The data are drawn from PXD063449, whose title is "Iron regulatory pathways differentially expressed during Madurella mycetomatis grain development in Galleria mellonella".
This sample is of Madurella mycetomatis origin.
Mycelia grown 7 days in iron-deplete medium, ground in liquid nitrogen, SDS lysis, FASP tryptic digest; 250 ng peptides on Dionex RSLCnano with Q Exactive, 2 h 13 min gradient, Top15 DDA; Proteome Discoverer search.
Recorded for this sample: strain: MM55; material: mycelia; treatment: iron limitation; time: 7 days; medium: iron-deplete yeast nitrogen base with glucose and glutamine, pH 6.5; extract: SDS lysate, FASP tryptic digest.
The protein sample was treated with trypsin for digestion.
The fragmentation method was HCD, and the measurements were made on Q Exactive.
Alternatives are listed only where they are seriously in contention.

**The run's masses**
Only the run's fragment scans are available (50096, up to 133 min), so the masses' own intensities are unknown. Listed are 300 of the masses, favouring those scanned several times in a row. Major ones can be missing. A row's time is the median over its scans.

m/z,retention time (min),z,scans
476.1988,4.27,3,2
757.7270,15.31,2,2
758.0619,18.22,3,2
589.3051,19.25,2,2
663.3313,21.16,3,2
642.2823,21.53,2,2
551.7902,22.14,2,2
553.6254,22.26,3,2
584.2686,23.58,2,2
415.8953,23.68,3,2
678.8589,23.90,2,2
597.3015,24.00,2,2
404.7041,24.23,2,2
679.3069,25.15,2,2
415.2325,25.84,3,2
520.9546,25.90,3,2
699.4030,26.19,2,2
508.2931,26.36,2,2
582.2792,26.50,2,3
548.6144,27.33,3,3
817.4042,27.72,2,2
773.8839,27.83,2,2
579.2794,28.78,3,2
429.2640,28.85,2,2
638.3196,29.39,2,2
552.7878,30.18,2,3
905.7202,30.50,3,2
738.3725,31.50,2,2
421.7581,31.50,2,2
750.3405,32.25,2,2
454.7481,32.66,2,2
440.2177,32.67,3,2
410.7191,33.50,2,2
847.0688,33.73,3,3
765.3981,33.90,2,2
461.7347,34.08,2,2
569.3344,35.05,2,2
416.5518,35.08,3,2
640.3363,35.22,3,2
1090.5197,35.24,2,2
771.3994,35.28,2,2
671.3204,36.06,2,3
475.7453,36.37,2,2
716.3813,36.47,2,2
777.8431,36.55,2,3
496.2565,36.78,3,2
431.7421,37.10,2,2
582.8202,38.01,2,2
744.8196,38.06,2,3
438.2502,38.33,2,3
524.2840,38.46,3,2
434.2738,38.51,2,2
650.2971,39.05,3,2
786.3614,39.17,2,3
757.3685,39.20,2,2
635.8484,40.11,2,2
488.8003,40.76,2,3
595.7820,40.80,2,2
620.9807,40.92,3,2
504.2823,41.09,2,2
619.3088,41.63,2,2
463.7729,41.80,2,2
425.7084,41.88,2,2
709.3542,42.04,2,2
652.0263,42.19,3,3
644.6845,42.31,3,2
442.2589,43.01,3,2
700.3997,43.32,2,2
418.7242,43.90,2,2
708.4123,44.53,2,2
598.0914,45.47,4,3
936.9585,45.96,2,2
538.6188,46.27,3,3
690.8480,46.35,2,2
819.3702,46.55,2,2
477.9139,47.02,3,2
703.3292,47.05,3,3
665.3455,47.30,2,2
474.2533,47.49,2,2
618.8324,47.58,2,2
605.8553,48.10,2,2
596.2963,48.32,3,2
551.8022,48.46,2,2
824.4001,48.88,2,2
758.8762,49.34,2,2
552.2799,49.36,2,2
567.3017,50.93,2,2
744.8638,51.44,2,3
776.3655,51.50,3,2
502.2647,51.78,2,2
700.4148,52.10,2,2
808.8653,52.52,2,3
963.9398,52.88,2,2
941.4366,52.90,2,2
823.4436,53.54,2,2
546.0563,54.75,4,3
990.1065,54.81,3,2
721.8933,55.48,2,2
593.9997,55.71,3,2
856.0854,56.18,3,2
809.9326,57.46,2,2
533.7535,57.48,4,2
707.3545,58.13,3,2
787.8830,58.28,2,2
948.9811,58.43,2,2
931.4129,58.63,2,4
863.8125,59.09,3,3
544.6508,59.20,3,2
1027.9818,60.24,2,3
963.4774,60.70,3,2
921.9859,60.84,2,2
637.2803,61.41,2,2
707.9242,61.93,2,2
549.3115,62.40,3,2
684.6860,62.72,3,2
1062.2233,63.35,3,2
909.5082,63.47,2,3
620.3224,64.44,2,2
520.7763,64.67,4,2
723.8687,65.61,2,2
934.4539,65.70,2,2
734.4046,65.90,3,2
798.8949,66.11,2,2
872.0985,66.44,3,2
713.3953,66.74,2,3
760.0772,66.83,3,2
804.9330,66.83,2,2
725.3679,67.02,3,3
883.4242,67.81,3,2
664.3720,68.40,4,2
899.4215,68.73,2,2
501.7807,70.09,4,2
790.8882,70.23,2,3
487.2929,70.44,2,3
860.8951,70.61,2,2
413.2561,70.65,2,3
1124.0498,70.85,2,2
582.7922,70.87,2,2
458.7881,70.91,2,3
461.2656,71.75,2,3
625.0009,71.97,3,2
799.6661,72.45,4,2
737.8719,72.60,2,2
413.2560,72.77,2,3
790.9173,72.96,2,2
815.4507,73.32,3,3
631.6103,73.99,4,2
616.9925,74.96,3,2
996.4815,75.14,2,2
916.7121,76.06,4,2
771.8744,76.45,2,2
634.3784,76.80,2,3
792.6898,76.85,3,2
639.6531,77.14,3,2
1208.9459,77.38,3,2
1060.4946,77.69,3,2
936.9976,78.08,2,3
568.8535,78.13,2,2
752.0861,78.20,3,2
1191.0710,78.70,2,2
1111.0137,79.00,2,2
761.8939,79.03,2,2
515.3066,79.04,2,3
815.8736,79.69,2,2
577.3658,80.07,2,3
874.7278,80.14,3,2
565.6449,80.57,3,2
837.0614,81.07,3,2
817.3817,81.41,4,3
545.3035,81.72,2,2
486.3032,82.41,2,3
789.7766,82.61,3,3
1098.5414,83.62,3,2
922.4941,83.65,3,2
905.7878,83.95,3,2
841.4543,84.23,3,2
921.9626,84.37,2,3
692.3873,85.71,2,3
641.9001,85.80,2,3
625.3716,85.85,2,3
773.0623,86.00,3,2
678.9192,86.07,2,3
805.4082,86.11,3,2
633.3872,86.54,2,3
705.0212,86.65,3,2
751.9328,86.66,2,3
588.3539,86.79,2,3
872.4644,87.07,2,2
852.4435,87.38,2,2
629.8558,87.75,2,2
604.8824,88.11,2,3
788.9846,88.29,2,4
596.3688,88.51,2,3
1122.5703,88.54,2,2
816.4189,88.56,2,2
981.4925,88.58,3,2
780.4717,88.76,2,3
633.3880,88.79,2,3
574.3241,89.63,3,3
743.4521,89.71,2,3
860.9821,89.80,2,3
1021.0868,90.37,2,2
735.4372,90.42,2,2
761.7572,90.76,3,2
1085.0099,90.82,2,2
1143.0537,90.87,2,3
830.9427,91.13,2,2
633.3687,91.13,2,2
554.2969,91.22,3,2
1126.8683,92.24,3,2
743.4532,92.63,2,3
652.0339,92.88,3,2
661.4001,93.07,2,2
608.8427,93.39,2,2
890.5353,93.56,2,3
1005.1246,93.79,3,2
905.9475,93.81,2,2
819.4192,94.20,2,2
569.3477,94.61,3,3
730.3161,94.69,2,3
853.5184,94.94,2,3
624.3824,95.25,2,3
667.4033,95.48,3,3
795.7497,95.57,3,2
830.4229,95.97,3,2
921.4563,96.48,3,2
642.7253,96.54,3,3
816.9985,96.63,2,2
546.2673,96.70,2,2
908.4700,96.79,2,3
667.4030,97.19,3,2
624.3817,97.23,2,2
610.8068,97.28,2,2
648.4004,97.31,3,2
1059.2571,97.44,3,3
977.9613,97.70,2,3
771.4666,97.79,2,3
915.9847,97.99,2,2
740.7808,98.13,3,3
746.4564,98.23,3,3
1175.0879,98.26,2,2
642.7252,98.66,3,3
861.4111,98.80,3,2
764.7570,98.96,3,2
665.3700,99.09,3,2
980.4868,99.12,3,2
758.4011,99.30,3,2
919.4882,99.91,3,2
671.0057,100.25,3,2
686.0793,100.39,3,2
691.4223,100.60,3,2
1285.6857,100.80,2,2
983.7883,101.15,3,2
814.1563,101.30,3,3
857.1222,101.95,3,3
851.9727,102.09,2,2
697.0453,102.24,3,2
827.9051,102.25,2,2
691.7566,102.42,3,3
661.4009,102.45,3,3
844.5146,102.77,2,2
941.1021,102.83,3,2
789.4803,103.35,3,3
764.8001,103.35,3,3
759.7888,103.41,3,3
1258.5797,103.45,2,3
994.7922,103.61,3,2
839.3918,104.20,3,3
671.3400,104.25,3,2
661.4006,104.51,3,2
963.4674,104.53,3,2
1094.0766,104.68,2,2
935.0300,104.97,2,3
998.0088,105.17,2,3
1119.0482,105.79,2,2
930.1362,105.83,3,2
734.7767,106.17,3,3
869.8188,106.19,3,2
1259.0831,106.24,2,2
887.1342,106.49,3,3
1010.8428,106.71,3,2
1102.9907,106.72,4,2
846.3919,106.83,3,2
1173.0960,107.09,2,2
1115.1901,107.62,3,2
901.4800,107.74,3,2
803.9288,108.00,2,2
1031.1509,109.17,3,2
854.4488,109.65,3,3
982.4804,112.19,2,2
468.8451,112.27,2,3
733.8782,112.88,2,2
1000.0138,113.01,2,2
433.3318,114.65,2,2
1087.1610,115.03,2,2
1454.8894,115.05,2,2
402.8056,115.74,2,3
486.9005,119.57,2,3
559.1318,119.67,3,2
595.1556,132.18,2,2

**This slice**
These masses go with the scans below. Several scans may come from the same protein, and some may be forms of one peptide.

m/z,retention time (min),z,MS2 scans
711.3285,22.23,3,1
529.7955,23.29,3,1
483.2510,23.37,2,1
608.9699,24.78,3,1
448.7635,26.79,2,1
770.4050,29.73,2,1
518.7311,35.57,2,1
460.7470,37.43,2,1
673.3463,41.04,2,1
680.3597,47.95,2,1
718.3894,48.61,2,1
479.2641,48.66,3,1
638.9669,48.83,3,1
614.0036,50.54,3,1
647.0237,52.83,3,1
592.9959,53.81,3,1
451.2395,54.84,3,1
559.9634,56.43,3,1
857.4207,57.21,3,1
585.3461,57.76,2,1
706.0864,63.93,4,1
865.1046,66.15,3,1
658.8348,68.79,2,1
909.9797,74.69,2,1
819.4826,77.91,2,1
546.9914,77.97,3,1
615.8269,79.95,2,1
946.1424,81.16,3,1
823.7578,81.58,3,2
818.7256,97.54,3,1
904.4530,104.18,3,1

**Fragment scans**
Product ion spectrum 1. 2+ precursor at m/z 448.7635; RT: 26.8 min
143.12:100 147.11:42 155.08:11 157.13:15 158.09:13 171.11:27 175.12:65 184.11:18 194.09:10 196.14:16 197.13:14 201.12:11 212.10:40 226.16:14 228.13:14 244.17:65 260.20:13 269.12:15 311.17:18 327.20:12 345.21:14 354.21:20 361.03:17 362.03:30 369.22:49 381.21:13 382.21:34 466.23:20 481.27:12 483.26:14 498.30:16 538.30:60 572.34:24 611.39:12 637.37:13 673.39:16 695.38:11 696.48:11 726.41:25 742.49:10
Peak labels: 147.11 is y1 +K | 244.17 is y2 +P | 345.21 is y3 +T | 572.34 is y5 +NL | 726.41 is y7 +GP | 171.11 is b2 +GL | 228.13 is b3 +G | 226.16 is y2-H2O | 327.20 is y3-H2O | 143.12 is a2 | 269.12 is internal GPN | 382.21 is internal LGPN
Candidate sequences:
1. GLGPNLTPK (prob. 0.99)
From: Dolichyl-diphosphooligosaccharide--protein glycosyltransferase subunit WBP1 (MMYC01_210262, A0A175VR52)

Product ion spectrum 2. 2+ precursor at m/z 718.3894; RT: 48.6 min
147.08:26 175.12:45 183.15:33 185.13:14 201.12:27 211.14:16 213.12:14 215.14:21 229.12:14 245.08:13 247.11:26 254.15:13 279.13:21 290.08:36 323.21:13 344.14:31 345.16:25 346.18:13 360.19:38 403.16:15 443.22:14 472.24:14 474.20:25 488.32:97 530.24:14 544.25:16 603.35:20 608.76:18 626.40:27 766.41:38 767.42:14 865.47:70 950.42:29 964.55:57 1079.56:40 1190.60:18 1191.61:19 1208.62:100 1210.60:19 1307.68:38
Peak labels: 175.12 is y1 +R | 488.32 is y4 +LSL | 603.35 is y5 +D | 766.41 is y6 +Y | 865.47 is y7 +V | 964.55 is y8 +V | 1208.62 is y10 +ED | 1307.68 is y11 +V | 472.24 is b4 | 1190.60 is y10-H2O | 211.14 is b2-NH3 | 201.12 is internal LS | 229.12 is internal VE | 245.08 is internal ED | 344.14 is internal VED | 443.22 is internal VEDV | 1191.61 is y10-H2O isotope
Candidate sequences:
1. KVEDVVYDLSLR (prob. 0.90)
From: Translin-1 (MMYC01_206217, A0A175VWU6)

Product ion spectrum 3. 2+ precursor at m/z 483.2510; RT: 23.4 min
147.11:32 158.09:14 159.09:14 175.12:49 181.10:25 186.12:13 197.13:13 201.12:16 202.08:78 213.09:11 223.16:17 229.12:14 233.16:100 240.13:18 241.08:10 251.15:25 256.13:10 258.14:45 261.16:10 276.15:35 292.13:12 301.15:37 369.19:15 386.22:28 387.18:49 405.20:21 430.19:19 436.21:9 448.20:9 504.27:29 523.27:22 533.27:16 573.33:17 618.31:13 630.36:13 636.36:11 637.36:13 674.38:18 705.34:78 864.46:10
Peak labels: 147.11 is y1 +K | 276.15 is y2 +E | 405.20 is y3 +E | 504.27 is y4 +V | 618.31 is y5 +N | 705.34 is y6 +S | 261.16 is b2 +FL | 258.14 is y2-H2O | 387.18 is y3-H2O | 233.16 is a2 | 201.12 is internal LS | 202.08 is internal SN | 229.12 is internal VE | 301.15 is internal SNV | 430.19 is internal SNVE
Candidate sequences:
1. FLSNVEEK (prob. 0.99)
From: Dolichyl-diphosphooligosaccharide--protein glycosyltransferase subunit WBP1 (MMYC01_210262, A0A175VR52)

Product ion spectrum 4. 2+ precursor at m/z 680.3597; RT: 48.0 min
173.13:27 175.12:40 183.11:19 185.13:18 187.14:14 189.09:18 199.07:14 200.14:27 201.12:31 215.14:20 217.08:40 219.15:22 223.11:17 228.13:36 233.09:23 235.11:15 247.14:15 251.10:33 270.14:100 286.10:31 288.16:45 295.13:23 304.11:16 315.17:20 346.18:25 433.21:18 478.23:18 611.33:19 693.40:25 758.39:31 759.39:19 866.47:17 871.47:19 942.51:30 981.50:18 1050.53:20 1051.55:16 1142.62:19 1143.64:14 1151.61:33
Peak labels: 175.12 is y1 +R | 611.33 is y5 | 758.39 is y6 +F | 871.47 is y7 +L | 942.51 is y8 +A | 1142.62 is y10 +SL | 217.08 is b2 +SE | 304.11 is b3 +S | 199.07 is b2-H2O | 286.10 is b3-H2O | 189.09 is a2
Candidate sequences:
1. SESLALFHLGER as its M+1 isotope (prob. 0.99)
From: Dolichyl-diphosphooligosaccharide--protein glycosyltransferase subunit WBP1 (MMYC01_210262, A0A175VR52)

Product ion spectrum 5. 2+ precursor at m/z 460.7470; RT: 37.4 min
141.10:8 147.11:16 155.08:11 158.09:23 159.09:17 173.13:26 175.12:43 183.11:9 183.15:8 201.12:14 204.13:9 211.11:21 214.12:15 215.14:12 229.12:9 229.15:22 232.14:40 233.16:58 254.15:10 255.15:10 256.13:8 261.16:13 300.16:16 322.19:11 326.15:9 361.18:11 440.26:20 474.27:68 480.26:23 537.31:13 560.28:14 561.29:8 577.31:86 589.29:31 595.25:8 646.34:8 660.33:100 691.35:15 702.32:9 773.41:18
Peak labels: 175.12 is y1 +R | 232.14 is y2 +G | 361.18 is y3 +E | 474.27 is y4 +L | 589.29 is y5 +D | 660.33 is y6 +A | 773.41 is y7 +L | 261.16 is b2 +FL | 158.09 is y1-NH3 | 233.16 is a2 | 201.12 is internal DL-CO | 229.12 is internal DL | 300.16 is internal LAD
Candidate sequences:
1. FLADLEGR (prob. 0.99)
From: Dolichyl-diphosphooligosaccharide--protein glycosyltransferase subunit WBP1 (MMYC01_210262, A0A175VR52)

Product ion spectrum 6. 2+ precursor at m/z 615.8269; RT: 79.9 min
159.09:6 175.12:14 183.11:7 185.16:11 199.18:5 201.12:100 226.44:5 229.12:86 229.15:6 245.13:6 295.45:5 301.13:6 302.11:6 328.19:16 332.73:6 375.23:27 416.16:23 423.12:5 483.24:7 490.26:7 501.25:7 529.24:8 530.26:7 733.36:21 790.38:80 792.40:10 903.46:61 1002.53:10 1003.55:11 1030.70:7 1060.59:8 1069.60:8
Peak labels: 175.12 is y1 +R | 375.23 is y3 +IS | 490.26 is y4 +D | 733.36 is y6 +GW | 790.38 is y7 +G | 903.46 is y8 +I | 1002.53 is y9 +V | 229.12 is b2 +DL | 328.19 is b3 +V | 245.13 is y2-NH3 | 201.12 is a2 | 302.11 is internal WD | 416.16 is internal GGWD | 159.09 is W immonium
Candidate sequences:
1. DLVIGGWDISR (prob. 0.99)
From: inositol-3-phosphate synthase (MMYC01_209358, A0A175VRJ6)

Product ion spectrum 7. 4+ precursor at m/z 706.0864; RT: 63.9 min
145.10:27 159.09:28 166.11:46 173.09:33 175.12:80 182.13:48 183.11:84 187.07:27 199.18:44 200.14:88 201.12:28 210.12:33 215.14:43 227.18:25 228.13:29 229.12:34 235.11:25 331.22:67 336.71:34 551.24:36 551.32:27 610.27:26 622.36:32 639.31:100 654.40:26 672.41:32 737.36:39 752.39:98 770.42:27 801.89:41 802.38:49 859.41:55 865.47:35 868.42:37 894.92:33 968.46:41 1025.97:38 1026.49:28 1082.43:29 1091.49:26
Peak labels: 175.12 is y1 +R | 331.22 is y2 +R | 166.11 is y2++ | 672.41 is y5 +ILD | 336.71 is y5++ | 801.89 is y13++ | 859.41 is y14++ +D | 894.92 is y15++ +A | 968.46 is y16++ +F | 1025.97 is y17++ +D | 1091.49 is y18++ +M | 228.13 is b2 +QV | 654.40 is y5-H2O | 210.12 is b2-H2O | 551.32 is b5-H2O | 622.36 is b6-H2O | 868.42 is b8-H2O | 200.14 is a2 | 187.07 is internal DA | 199.18 is internal LL-CO | 201.12 is internal LD-CO | 227.18 is internal LL | 229.12 is internal LD
Candidate sequences:
1. QVLLDAMDFADEKNAEEDDILDRR (prob. 0.90)
From: Actin cytoskeleton-regulatory complex protein PAN1 (MMYC01_210176, A0A175VQL3)

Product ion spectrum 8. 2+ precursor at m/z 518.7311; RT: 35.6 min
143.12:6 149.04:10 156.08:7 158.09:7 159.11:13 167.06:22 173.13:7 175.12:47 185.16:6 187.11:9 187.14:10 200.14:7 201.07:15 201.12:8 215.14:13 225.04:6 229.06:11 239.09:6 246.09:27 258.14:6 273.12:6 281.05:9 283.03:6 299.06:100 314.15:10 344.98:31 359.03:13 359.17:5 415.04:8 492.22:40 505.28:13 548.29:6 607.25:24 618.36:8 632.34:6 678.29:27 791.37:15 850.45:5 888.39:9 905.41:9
Peak labels: 175.12 is y1 +R | 492.22 is y4 +AMD | 607.25 is y5 +D | 678.29 is y6 +A | 791.37 is y7 +L | 905.41 is y8 +N | 246.09 is b2 +MN | 359.17 is b3 +L | 158.09 is y1-NH3 | 273.12 is y2-NH3 | 888.39 is y8-NH3 | 229.06 is b2-NH3
Candidate sequences:
1. MNLADAMDR (prob. 0.99)
From: inositol-3-phosphate synthase (MMYC01_209358, A0A175VRJ6)

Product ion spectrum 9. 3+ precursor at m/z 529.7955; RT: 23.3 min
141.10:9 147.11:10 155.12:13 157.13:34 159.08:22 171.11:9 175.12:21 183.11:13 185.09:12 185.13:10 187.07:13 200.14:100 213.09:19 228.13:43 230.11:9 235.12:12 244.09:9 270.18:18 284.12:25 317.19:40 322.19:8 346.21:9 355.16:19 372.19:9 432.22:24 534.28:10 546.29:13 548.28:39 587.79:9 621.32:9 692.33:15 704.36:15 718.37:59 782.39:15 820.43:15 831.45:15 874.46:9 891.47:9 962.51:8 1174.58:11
Peak labels: -
Candidate sequences: no confident match

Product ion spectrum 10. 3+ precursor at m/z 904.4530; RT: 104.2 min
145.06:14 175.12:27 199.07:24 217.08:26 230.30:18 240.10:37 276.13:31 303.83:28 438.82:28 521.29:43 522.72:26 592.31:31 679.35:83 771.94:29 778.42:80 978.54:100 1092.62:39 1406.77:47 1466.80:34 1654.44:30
Peak labels: 175.12 is y1 +R | 521.29 is y4 +FQA | 592.31 is y5 +A | 679.35 is y6 +S | 778.42 is y7 +V | 978.54 is y9 +SL | 240.10 is b2-H2O | 199.07 is internal SE-H2O | 217.08 is internal SE | 276.13 is internal FQ
Candidate sequences:
1. EQSEVVDDLFAAGEQLSLVSAFQAR as its M+2 isotope (prob. 0.90)
From: Dolichyl-diphosphooligosaccharide--protein glycosyltransferase subunit WBP1 (MMYC01_210262, A0A175VR52)

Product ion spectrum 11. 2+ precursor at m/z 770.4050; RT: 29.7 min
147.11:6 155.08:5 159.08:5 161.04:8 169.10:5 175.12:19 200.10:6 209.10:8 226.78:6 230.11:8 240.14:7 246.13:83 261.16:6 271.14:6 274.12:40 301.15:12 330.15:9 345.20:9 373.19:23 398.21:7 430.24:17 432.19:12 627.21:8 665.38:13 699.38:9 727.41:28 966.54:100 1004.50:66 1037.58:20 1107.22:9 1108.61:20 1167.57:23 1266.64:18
Peak labels: 175.12 is y1 +R | 430.24 is y4 +PAS | 727.41 is y7 +PSI | 966.54 is y10 +PAA | 1037.58 is y11 +A | 1108.61 is y12 +A | 432.19 is b4 | 240.14 is internal AAP | 271.14 is internal QAA | 301.15 is internal TQA
Candidate sequences:
1. MTQAAAPAAPSIPASR (prob. 0.90)
From: Actin cytoskeleton-regulatory complex protein PAN1 (MMYC01_210176, A0A175VQL3)

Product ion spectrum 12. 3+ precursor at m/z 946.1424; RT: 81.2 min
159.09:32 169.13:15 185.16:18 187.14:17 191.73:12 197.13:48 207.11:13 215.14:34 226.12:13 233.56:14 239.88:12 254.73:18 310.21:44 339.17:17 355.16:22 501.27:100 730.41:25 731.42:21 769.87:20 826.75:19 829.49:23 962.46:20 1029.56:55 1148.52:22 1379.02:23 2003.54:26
Peak labels: 501.27 is y5 | 730.41 is y7 +TK | 1029.56 is y10 +AEV | 215.14 is b2 +LT | 197.13 is b2-H2O | 310.21 is b3-H2O | 187.14 is a2 | 226.12 is internal PAG | 355.16 is internal PAGE | 159.09 is W immonium
Candidate sequences:
1. LTLVGSAEMLQDTWFDAEVTKPAGEK (prob. 0.60)
2. something else (prob. 0.40)
From: Dolichyl-diphosphooligosaccharide--protein glycosyltransferase subunit WBP1 (MMYC01_210262, A0A175VR52), if the peptide is right

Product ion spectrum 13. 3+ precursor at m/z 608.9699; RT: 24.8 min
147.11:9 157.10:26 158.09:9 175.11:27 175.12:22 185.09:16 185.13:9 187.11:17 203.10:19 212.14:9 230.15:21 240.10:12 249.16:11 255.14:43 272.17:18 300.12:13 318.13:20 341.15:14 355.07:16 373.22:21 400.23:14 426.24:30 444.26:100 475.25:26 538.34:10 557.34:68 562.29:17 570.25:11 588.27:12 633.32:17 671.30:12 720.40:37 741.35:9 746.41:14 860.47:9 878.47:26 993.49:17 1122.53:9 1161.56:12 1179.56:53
Peak labels: 175.12 is y1 +R | 272.17 is y2 +P | 373.22 is y3 +T | 444.26 is y4 +A | 557.34 is y5 +I | 720.40 is y6 +Y | 878.47 is y8 +GT | 1179.56 is y11 +GED | 203.10 is b2 +TT | 318.13 is b3 +D | 158.09 is y1-NH3 | 255.14 is y2-NH3 | 426.24 is y4-H2O | 860.47 is y8-H2O | 1161.56 is y11-H2O | 185.09 is b2-H2O | 300.12 is b3-H2O | 175.11 is a2 | 185.13 is internal IA | 212.14 is internal TK-H2O | 230.15 is internal TK
Candidate sequences:
1. TTDVTKGEDGTYIATPR (prob. 0.99)
From: inositol-3-phosphate synthase (MMYC01_209358, A0A175VRJ6)

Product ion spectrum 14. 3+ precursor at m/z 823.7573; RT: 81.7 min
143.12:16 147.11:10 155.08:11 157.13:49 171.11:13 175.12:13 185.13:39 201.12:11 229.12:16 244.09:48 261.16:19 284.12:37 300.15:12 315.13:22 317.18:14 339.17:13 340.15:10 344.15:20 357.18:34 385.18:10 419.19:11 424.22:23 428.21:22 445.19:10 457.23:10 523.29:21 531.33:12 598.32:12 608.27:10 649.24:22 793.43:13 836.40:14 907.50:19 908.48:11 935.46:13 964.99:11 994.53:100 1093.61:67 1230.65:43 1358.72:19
Peak labels: 175.12 is y1 +R | 531.33 is y5 | 907.50 is y8 +FTQ | 994.53 is y9 +S | 1093.61 is y10 +V | 1230.65 is y11 +H | 1358.72 is y12 +Q | 793.43 is y14++ +LN | 964.99 is y17++ +LDD | 185.13 is b2 +AL | 300.15 is b3 +D | 428.21 is b4 +Q | 523.29 is b5-H2O | 157.13 is a2 | 201.12 is internal LS | 229.12 is internal LD | 244.09 is internal DQ | 344.15 is internal LDD | 357.18 is internal LDQ | 457.23 is internal ILDD
Candidate sequences:
1. ALDQILDDLNQHVSFTQGVLSR (prob. 0.90)
From: Translin-1 (MMYC01_206217, A0A175VWU6)

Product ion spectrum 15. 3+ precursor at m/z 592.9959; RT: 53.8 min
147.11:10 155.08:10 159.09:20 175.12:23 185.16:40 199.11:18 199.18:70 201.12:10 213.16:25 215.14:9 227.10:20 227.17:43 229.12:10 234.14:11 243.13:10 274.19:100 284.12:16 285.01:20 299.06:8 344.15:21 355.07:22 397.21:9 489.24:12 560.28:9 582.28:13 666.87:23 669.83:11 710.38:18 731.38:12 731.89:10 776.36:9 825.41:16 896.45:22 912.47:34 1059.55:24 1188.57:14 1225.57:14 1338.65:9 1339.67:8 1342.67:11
Peak labels: 147.11 is y1 +K | 234.14 is y2 +S | 397.21 is y3 +Y | 199.11 is y3++ | 582.28 is y5 +NA | 710.38 is y6 +K | 825.41 is y7 +D | 896.45 is y8 +A | 1225.57 is y11 +DDV | 1338.65 is y12 +L | 669.83 is y12++ | 227.17 is b2 +LL | 199.18 is a2 | 344.15 is internal LDD
Candidate sequences:
1. LLVILDDVADKNAYSK (prob. 0.99)
From: Dolichyl-diphosphooligosaccharide--protein glycosyltransferase subunit WBP1 (MMYC01_210262, A0A175VR52)

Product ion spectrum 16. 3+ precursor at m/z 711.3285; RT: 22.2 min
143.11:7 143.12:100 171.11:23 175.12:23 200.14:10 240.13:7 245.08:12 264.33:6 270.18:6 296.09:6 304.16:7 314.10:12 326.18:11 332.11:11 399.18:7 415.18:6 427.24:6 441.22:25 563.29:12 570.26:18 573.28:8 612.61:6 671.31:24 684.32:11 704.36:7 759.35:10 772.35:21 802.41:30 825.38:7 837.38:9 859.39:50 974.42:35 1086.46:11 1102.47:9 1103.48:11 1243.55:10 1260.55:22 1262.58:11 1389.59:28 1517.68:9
Peak labels: 175.12 is y1 +R | 304.16 is y2 +E | 441.22 is y3 +H | 570.26 is y4 +E | 671.31 is y5 +T | 772.35 is y6 +T | 859.39 is y7 +S | 974.42 is y8 +D | 1102.47 is y9 +Q | 1260.55 is y11 +GT | 1389.59 is y12 +E | 1517.68 is y13 +K | 759.35 is y13++ | 171.11 is b2 +GI | 415.18 is b4 +ED | 837.38 is b16-H2O++ | 143.12 is a2 | 245.08 is internal ED | 314.10 is internal EDS-H2O | 332.11 is internal EDS | 1103.48 is y9 isotope
Candidate sequences:
1. GIEDSLKEGTQDSTTEHER (prob. 0.99)
From: Actin cytoskeleton-regulatory complex protein PAN1 (MMYC01_210176, A0A175VQL3)

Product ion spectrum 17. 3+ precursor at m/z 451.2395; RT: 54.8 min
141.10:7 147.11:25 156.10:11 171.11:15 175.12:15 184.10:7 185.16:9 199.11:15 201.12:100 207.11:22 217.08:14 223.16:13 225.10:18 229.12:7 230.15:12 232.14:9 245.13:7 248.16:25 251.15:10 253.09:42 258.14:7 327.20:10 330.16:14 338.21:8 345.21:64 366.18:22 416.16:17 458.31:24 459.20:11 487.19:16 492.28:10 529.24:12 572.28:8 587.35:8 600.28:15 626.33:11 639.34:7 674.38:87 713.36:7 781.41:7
Peak labels: 147.11 is y1 +K | 248.16 is y2 +T | 345.21 is y3 +P | 492.28 is y4 +F | 639.34 is y5 +F | 487.19 is b4 | 600.28 is b5 +L | 713.36 is b6 +L | 230.15 is y2-H2O | 327.20 is y3-H2O | 207.11 is a2 | 459.20 is a4 | 572.28 is a5 | 366.18 is internal DHL | 416.16 is internal YDH | 529.24 is internal YDHL
Candidate sequences:
1. AYDHLLFFPTK (prob. 0.99)
From: Dolichyl-diphosphooligosaccharide--protein glycosyltransferase subunit WBP1 (MMYC01_210262, A0A175VR52)

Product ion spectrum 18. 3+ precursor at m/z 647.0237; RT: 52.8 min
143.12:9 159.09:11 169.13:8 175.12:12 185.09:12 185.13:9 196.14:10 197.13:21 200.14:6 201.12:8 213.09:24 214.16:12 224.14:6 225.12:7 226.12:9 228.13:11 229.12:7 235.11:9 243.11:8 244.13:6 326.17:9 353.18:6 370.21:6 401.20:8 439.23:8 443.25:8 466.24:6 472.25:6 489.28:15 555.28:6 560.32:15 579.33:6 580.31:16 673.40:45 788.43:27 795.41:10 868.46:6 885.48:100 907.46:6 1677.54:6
Peak labels: 175.12 is y1 +R | 489.28 is y4 +SQV | 560.32 is y5 +A | 673.40 is y6 +L | 788.43 is y7 +D | 885.48 is y8 +P | 443.25 is y8++ | 370.21 is b3 +QLQ | 472.25 is y4-NH3 | 868.46 is y8-NH3 | 224.14 is b2-H2O | 225.12 is b2-NH3 | 353.18 is b3-NH3 | 466.24 is b4-H2O | 579.33 is b5-H2O | 580.31 is b5-NH3 | 214.16 is a2 | 185.09 is internal PD-CO | 185.13 is internal LA | 200.14 is internal NL-CO | 201.12 is internal DL-CO | 213.09 is internal PD | 228.13 is internal NL | 229.12 is internal DL | 243.11 is internal QN | 244.13 is internal DK | 326.17 is internal IPD
Candidate sequences:
1. QLQNLTDKIPDLASQVR (prob. 0.90)
From: Actin cytoskeleton-regulatory complex protein PAN1 (MMYC01_210176, A0A175VQL3)

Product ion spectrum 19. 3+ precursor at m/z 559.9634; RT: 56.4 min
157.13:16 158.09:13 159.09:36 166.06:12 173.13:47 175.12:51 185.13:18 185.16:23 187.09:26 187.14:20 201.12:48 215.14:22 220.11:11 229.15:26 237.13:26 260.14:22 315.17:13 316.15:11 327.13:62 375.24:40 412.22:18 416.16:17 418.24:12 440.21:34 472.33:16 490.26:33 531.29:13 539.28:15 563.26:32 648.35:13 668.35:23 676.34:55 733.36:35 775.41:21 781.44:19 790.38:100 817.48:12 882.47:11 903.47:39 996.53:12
Relative to scan 6, this peptide measures about 447.23 Da heavier. Shared peaks include scan 6's y1, y3, y4, y6, y7 and y8. Shifted by that mass: scan 6's b2 to 676.34 (b6 here), b3 to 775.41 (b7 here).
Peak labels: 175.12 is y1 +R | 375.24 is y3 +IS | 490.26 is y4 +D | 733.36 is y6 +GW | 790.38 is y7 +G | 903.47 is y8 +I | 237.13 is b2 +VH | 563.26 is b5 +PND | 676.34 is b6 +L | 775.41 is b7 +V | 158.09 is y1-NH3 | 648.35 is a6 | 173.13 is internal IS-CO | 201.12 is internal IS | 316.15 is internal DIS | 327.13 is internal PND | 416.16 is internal GGWD | 440.21 is internal PNDL | 539.28 is internal PNDLV | 159.09 is W immonium
Candidate sequences:
1. VHPNDLVIGGWDISR (prob. 0.99)
From: inositol-3-phosphate synthase (MMYC01_209358, A0A175VRJ6)

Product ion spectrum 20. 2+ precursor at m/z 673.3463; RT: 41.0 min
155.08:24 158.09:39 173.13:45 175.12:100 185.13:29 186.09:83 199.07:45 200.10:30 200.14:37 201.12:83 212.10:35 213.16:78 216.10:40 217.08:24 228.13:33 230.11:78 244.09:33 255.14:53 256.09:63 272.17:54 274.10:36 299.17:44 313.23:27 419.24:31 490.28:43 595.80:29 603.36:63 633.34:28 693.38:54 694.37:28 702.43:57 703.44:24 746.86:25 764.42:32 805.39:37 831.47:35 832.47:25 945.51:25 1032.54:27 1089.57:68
Peak labels: 175.12 is y1 +R | 272.17 is y2 +P | 419.24 is y3 +F | 490.28 is y4 +A | 603.36 is y5 +L | 702.43 is y6 +V | 831.47 is y7 +E | 945.51 is y8 +N | 1032.54 is y9 +S | 1089.57 is y10 +G | 186.09 is b3 +GAG | 255.14 is y2-NH3 | 158.09 is a3 | 200.10 is internal AGA | 216.10 is internal AGS
Candidate sequences:
1. GAGAGSNEVLAFPR (prob. 0.99)
From: Dolichyl-diphosphooligosaccharide--protein glycosyltransferase subunit WBP1 (MMYC01_210262, A0A175VR52)

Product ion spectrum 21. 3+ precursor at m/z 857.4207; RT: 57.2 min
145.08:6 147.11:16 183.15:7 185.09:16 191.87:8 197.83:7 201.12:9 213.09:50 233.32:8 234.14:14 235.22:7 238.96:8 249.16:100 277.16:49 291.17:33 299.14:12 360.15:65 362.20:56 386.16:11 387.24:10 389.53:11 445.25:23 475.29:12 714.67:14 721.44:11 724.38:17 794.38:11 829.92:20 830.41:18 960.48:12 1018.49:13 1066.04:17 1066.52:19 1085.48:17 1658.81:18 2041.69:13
Peak labels: 147.11 is y1 +K | 234.14 is y2 +S | 291.17 is y3 +G | 362.20 is y4 +A | 475.29 is y5 +I | 794.38 is y15++ | 1658.81 is y16 +A | 829.92 is y16++ | 277.16 is b2 +IY | 249.16 is a2 | 185.09 is internal PD-CO | 213.09 is internal PD | 360.15 is internal PDF
Candidate sequences:
1. IYYPDFIAANQEDRADNVIAGSK (prob. 0.90)
From: inositol-3-phosphate synthase (MMYC01_209358, A0A175VRJ6)

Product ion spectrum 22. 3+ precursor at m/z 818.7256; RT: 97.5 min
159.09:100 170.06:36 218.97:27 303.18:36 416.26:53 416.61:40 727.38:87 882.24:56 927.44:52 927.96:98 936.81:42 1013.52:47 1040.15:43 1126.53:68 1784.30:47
Peak labels: 303.18 is y2 +QR | 416.26 is y3 +L | 727.38 is y11++ | 927.44 is y15++ | 159.09 is W immonium
Candidate sequences:
1. WEDGLGVEDEVRDFIYDLQR (prob. 0.60)
2. something else (prob. 0.40)
From: Actin cytoskeleton-regulatory complex protein PAN1 (MMYC01_210176, A0A175VQL3), if the peptide is right

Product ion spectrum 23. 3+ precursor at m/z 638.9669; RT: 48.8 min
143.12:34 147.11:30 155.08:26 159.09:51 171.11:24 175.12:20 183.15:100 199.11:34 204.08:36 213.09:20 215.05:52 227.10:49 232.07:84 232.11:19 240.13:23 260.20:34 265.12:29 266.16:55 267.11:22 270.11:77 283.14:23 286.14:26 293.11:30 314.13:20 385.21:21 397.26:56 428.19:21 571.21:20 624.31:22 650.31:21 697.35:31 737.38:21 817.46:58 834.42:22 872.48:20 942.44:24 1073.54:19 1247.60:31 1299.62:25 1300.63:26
Peak labels: 260.20 is y2 +KL | 397.26 is y3 +H | 1073.54 is y9 | 1299.62 is y11 +PE | 650.31 is y11++ | 232.07 is b2 +AC[Carbamidomethyl] | 204.08 is a2 | 286.14 is internal GLD | 314.13 is internal PES | 385.21 is internal VGLD
Candidate sequences:
1. AC[Carbamidomethyl]VGLDPESDMTLEHKL (prob. 0.85)
2. something else (prob. 0.15)
From: inositol-3-phosphate synthase (MMYC01_209358, A0A175VRJ6)

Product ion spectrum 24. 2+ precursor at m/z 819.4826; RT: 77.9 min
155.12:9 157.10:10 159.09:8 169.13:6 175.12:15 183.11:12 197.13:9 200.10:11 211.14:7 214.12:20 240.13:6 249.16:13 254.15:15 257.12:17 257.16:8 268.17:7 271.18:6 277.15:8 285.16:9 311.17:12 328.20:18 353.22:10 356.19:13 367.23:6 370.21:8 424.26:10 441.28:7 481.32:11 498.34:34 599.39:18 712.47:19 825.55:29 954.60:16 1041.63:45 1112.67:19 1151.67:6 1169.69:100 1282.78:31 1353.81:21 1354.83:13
Peak labels: 175.12 is y1 +R | 498.34 is y4 +PIL | 599.39 is y5 +T | 712.47 is y6 +L | 825.55 is y7 +L | 954.60 is y8 +E | 1041.63 is y9 +S | 1112.67 is y10 +A | 1169.69 is y11 +G | 1282.78 is y12 +L | 1353.81 is y13 +A | 157.10 is b2 +GV | 214.12 is b3 +G | 285.16 is b4 +A | 356.19 is b5 +A | 271.18 is y2-NH3 | 481.32 is y4-NH3 | 1151.67 is y11-H2O | 257.16 is a4 | 328.20 is a5 | 200.10 is internal GAA | 211.14 is internal PI
Candidate sequences:
1. GVGAALGASELLTPILR (prob. 0.99)
From: Dolichyl-diphosphooligosaccharide--protein glycosyltransferase subunit WBP1 (MMYC01_210262, A0A175VR52)

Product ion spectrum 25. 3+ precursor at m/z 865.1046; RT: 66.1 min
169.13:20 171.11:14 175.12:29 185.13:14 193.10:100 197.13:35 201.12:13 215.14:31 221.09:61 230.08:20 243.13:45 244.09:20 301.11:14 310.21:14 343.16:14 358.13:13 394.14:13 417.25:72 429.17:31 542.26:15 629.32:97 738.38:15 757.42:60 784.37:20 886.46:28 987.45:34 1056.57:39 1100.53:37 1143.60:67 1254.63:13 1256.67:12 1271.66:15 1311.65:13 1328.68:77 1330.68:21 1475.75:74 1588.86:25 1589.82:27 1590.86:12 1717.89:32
Peak labels: 175.12 is y1 +R | 417.25 is y3 +LE | 629.32 is y5 +PD | 757.42 is y6 +K | 886.46 is y7 +E | 1056.57 is y9 +GL | 1143.60 is y10 +S | 1271.66 is y11 +Q | 1328.68 is y12 +G | 1475.75 is y13 +F | 738.38 is y13++ | 1717.89 is y15 +EI | 221.09 is b2 +GY | 1254.63 is y11-NH3 | 1311.65 is y12-NH3 | 987.45 is b10-NH3 | 1100.53 is b11-NH3 | 193.10 is a2 | 171.11 is internal IG | 185.13 is internal AI | 215.14 is internal IE-CO | 230.08 is internal GGD | 243.13 is internal IE | 244.09 is internal DQ | 301.11 is internal GDQ | 343.16 is internal IGGD | 358.13 is internal GGDQ
Candidate sequences:
1. GYIGGDQAIEIFGQSGLEKPDLER as its M+1 isotope (prob. 0.99)
From: Actin cytoskeleton-regulatory complex protein PAN1 (MMYC01_210176, A0A175VQL3)

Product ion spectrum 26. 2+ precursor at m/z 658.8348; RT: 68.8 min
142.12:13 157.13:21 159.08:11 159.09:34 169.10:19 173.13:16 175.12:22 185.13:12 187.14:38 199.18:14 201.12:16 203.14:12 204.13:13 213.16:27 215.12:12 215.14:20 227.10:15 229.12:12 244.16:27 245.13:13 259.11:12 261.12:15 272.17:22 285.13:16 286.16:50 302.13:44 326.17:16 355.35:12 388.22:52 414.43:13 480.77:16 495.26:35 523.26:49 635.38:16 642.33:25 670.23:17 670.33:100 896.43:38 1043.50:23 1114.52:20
Peak labels: 203.14 is y2 +LA | 523.26 is b5 | 670.33 is b6 +F | 896.43 is b8 +PE | 1043.50 is b9 +F | 1114.52 is b10 +A | 185.13 is y2-H2O | 495.26 is a5 | 642.33 is a6
Candidate sequences:
1. SGQLHFPEFALA (prob. 0.85)
2. something else (prob. 0.15)
From: Actin cytoskeleton-regulatory complex protein PAN1 (MMYC01_210176, A0A175VQL3)

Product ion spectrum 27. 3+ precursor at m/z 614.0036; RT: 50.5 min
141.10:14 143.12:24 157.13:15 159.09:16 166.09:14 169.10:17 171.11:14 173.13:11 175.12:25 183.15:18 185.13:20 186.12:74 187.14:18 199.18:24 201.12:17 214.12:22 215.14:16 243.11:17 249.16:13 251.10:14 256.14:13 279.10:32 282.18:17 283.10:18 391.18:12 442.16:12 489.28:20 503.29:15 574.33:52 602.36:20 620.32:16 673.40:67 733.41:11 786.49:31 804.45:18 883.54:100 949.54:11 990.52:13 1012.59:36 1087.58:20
Peak labels: 391.18 is y3 +DEK | 620.32 is y5 +TK | 733.41 is y6 +I | 804.45 is y7 +A | 990.52 is y8 +W | 1087.58 is y9 +P | 171.11 is b2 +GL | 143.12 is a2 | 159.09 is W immonium
Candidate sequences:
1. GLQGNAVIPWAITKDEK (prob. 0.90)
From: Actin cytoskeleton-regulatory complex protein PAN1 (MMYC01_210176, A0A175VQL3)

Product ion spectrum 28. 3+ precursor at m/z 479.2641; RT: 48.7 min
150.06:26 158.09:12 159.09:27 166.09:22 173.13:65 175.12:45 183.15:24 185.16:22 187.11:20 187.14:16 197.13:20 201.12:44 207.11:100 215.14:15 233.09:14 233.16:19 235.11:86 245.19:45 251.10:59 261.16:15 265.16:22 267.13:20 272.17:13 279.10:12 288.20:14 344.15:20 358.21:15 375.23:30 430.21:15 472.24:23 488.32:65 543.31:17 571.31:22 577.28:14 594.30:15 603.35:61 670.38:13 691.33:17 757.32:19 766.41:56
Same neutral mass as scan 2, at another charge and at about the same time. Recurring here: that scan's b4, y1, y4, y5 and y6.
Peak labels: 175.12 is y1 +R | 288.20 is y2 +L | 375.23 is y3 +S | 488.32 is y4 +L | 603.35 is y5 +D | 766.41 is y6 +Y | 472.24 is b4 | 571.31 is b5 +V | 670.38 is b6 +V | 158.09 is y1-NH3 | 358.21 is y3-NH3 | 543.31 is a5 | 344.15 is internal VED
Candidate sequences:
1. KVEDVVYDLSLR (prob. 0.99)
From: Translin-1 (MMYC01_206217, A0A175VWU6)

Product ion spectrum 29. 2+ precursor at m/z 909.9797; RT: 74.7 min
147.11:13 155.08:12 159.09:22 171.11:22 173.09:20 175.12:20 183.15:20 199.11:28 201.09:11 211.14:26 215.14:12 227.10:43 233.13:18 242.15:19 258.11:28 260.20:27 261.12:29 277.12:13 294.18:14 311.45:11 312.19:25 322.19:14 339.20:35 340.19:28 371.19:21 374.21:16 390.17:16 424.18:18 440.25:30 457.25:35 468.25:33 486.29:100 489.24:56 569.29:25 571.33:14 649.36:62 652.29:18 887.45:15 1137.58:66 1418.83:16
Peak labels: 147.11 is y1 +K | 260.20 is y2 +L | 486.29 is y4 +PE | 649.36 is y5 +Y | 1137.58 is y9 | 199.11 is b2 +TP | 312.19 is b3 +L | 440.25 is b4 +Q | 569.29 is b5 +E | 294.18 is b3-H2O | 171.11 is a2 | 339.20 is internal PLQ | 340.19 is internal EIP | 371.19 is internal LQE | 374.21 is internal IPY | 390.17 is internal YPE | 468.25 is internal PLQE | 489.24 is internal PYLD | 652.29 is internal PYLDY
Candidate sequences:
1. TPLQEIPYLDYPELK (prob. 0.99)
From: Protein arginine N-methyltransferase SFM1 (MMYC01_200323, A0A175WDV6)

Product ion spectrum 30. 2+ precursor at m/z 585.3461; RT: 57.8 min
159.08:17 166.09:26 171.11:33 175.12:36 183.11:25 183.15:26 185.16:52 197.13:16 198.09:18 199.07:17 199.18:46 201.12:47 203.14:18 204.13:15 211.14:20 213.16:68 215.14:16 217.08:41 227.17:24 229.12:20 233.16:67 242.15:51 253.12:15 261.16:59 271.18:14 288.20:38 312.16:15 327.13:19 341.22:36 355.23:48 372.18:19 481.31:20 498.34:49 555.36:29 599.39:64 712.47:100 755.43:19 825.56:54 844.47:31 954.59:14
Compared with scan 24, the neutral mass is about 468.27 Da lighter. Recurring here: that scan's y1, y4, y5, y6, y7 and y8.
Peak labels: 175.12 is y1 +R | 288.20 is y2 +L | 498.34 is y4 +PI | 599.39 is y5 +T | 712.47 is y6 +L | 825.56 is y7 +L | 954.59 is y8 +E | 271.18 is y2-NH3 | 481.31 is y4-NH3 | 198.09 is b3-H2O | 327.13 is b4-H2O
Candidate sequences:
1. GASELLTPILR (prob. 0.99)
From: Dolichyl-diphosphooligosaccharide--protein glycosyltransferase subunit WBP1 (MMYC01_210262, A0A175VR52)

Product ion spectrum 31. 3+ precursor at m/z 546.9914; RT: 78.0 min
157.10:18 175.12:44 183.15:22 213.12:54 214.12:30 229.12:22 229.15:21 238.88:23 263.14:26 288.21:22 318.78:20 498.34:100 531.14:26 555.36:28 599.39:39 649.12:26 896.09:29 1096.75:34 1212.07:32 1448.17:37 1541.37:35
Peak labels: 175.12 is y1 +R | 288.21 is y2 +L | 498.34 is y4 +PI | 599.39 is y5 +T | 157.10 is b2 +GV | 214.12 is b3 +G
Candidate sequences:
1. GVGAALGASELLTPILR as its M+1 isotope (prob. 0.90)
From: Dolichyl-diphosphooligosaccharide--protein glycosyltransferase subunit WBP1 (MMYC01_210262, A0A175VR52)

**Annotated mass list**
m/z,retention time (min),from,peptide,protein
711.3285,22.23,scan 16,GIEDSLKEGTQDSTTEHER,Actin cytoskeleton-regulatory complex protein PAN1 (A0A175VQL3)
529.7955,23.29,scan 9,no label,-
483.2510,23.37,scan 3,FLSNVEEK,Dolichyl-diphosphooligosaccharide--protein glycosyltransferase subunit WBP1 (A0A175VR52)
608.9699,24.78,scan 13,TTDVTKGEDGTYIATPR,inositol-3-phosphate synthase (A0A175VRJ6)
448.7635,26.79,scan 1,GLGPNLTPK,Dolichyl-diphosphooligosaccharide--protein glycosyltransferase subunit WBP1 (A0A175VR52)
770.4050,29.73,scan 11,MTQAAAPAAPSIPASR,Actin cytoskeleton-regulatory complex protein PAN1 (A0A175VQL3)
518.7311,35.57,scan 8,MNLADAMDR,inositol-3-phosphate synthase (A0A175VRJ6)
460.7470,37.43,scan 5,FLADLEGR,Dolichyl-diphosphooligosaccharide--protein glycosyltransferase subunit WBP1 (A0A175VR52)
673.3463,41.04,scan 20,GAGAGSNEVLAFPR,Dolichyl-diphosphooligosaccharide--protein glycosyltransferase subunit WBP1 (A0A175VR52)
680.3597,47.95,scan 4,SESLALFHLGER as its M+1 isotope,Dolichyl-diphosphooligosaccharide--protein glycosyltransferase subunit WBP1 (A0A175VR52)
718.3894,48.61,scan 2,KVEDVVYDLSLR,Translin-1 (A0A175VWU6)
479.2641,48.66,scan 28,KVEDVVYDLSLR,Translin-1 (A0A175VWU6)
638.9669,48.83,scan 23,AC[Carbamidomethyl]VGLDPESDMTLEHKL,inositol-3-phosphate synthase (A0A175VRJ6)
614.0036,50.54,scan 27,GLQGNAVIPWAITKDEK,Actin cytoskeleton-regulatory complex protein PAN1 (A0A175VQL3)
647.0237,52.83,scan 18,QLQNLTDKIPDLASQVR,Actin cytoskeleton-regulatory complex protein PAN1 (A0A175VQL3)
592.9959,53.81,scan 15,LLVILDDVADKNAYSK,Dolichyl-diphosphooligosaccharide--protein glycosyltransferase subunit WBP1 (A0A175VR52)
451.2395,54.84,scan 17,AYDHLLFFPTK,Dolichyl-diphosphooligosaccharide--protein glycosyltransferase subunit WBP1 (A0A175VR52)
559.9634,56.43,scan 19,VHPNDLVIGGWDISR,inositol-3-phosphate synthase (A0A175VRJ6)
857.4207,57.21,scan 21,IYYPDFIAANQEDRADNVIAGSK,inositol-3-phosphate synthase (A0A175VRJ6)
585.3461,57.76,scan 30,GASELLTPILR,Dolichyl-diphosphooligosaccharide--protein glycosyltransferase subunit WBP1 (A0A175VR52)
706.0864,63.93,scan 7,QVLLDAMDFADEKNAEEDDILDRR,Actin cytoskeleton-regulatory complex protein PAN1 (A0A175VQL3)
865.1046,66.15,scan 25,GYIGGDQAIEIFGQSGLEKPDLER as its M+1 isotope,Actin cytoskeleton-regulatory complex protein PAN1 (A0A175VQL3)
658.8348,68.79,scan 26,SGQLHFPEFALA,Actin cytoskeleton-regulatory complex protein PAN1 (A0A175VQL3)
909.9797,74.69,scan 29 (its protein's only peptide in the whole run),TPLQEIPYLDYPELK,Protein arginine N-methyltransferase SFM1 (A0A175WDV6) (rests on one peptide)
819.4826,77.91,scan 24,GVGAALGASELLTPILR,Dolichyl-diphosphooligosaccharide--protein glycosyltransferase subunit WBP1 (A0A175VR52)
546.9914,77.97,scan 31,GVGAALGASELLTPILR as its M+1 isotope,Dolichyl-diphosphooligosaccharide--protein glycosyltransferase subunit WBP1 (A0A175VR52)
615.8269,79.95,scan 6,DLVIGGWDISR,inositol-3-phosphate synthase (A0A175VRJ6)
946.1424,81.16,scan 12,LTLVGSAEMLQDTWFDAEVTKPAGEK (uncertain),"Dolichyl-diphosphooligosaccharide--protein glycosyltransferase subunit WBP1 (A0A175VR52), if the peptide is right"
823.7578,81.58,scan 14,ALDQILDDLNQHVSFTQGVLSR,Translin-1 (A0A175VWU6)
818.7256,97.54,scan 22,WEDGLGVEDEVRDFIYDLQR (uncertain),"Actin cytoskeleton-regulatory complex protein PAN1 (A0A175VQL3), if the peptide is right"
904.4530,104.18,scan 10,EQSEVVDDLFAAGEQLSLVSAFQAR as its M+2 isotope,Dolichyl-diphosphooligosaccharide--protein glycosyltransferase subunit WBP1 (A0A175VR52)

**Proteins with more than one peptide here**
- Scans 1, 3, 4, 5, 10, 15, 17, 20, 24, 30 and 31: 10 peptides of Dolichyl-diphosphooligosaccharide--protein glycosyltransferase subunit WBP1 (MMYC01_210262, A0A175VR52). These scans cover residues 26-49, 60-82, 85-93, 173-203, 215-239 and 400-407 of its 466 residues. Scan 12 may belong here too.
- Scans 2, 14 and 28: 2 peptides of Translin-1 (MMYC01_206217, A0A175VWU6). These scans cover residues 27-48 and 219-230 of its 239 residues.
- Scans 6, 8, 13, 19, 21 and 23: 6 peptides of inositol-3-phosphate synthase (MMYC01_209358, A0A175VRJ6). These scans cover residues 57-73, 160-183, 208-230 and 530-546 of its 547 residues.
- Scans 7, 11, 16, 18, 25, 26 and 27: 7 peptides of Actin cytoskeleton-regulatory complex protein PAN1 (MMYC01_210176, A0A175VQL3). These scans cover residues 239-250, 437-453, 469-492, 647-670, 712-728, 836-854 and 1259-1274 of its 1409 residues. Scan 22 may belong here too.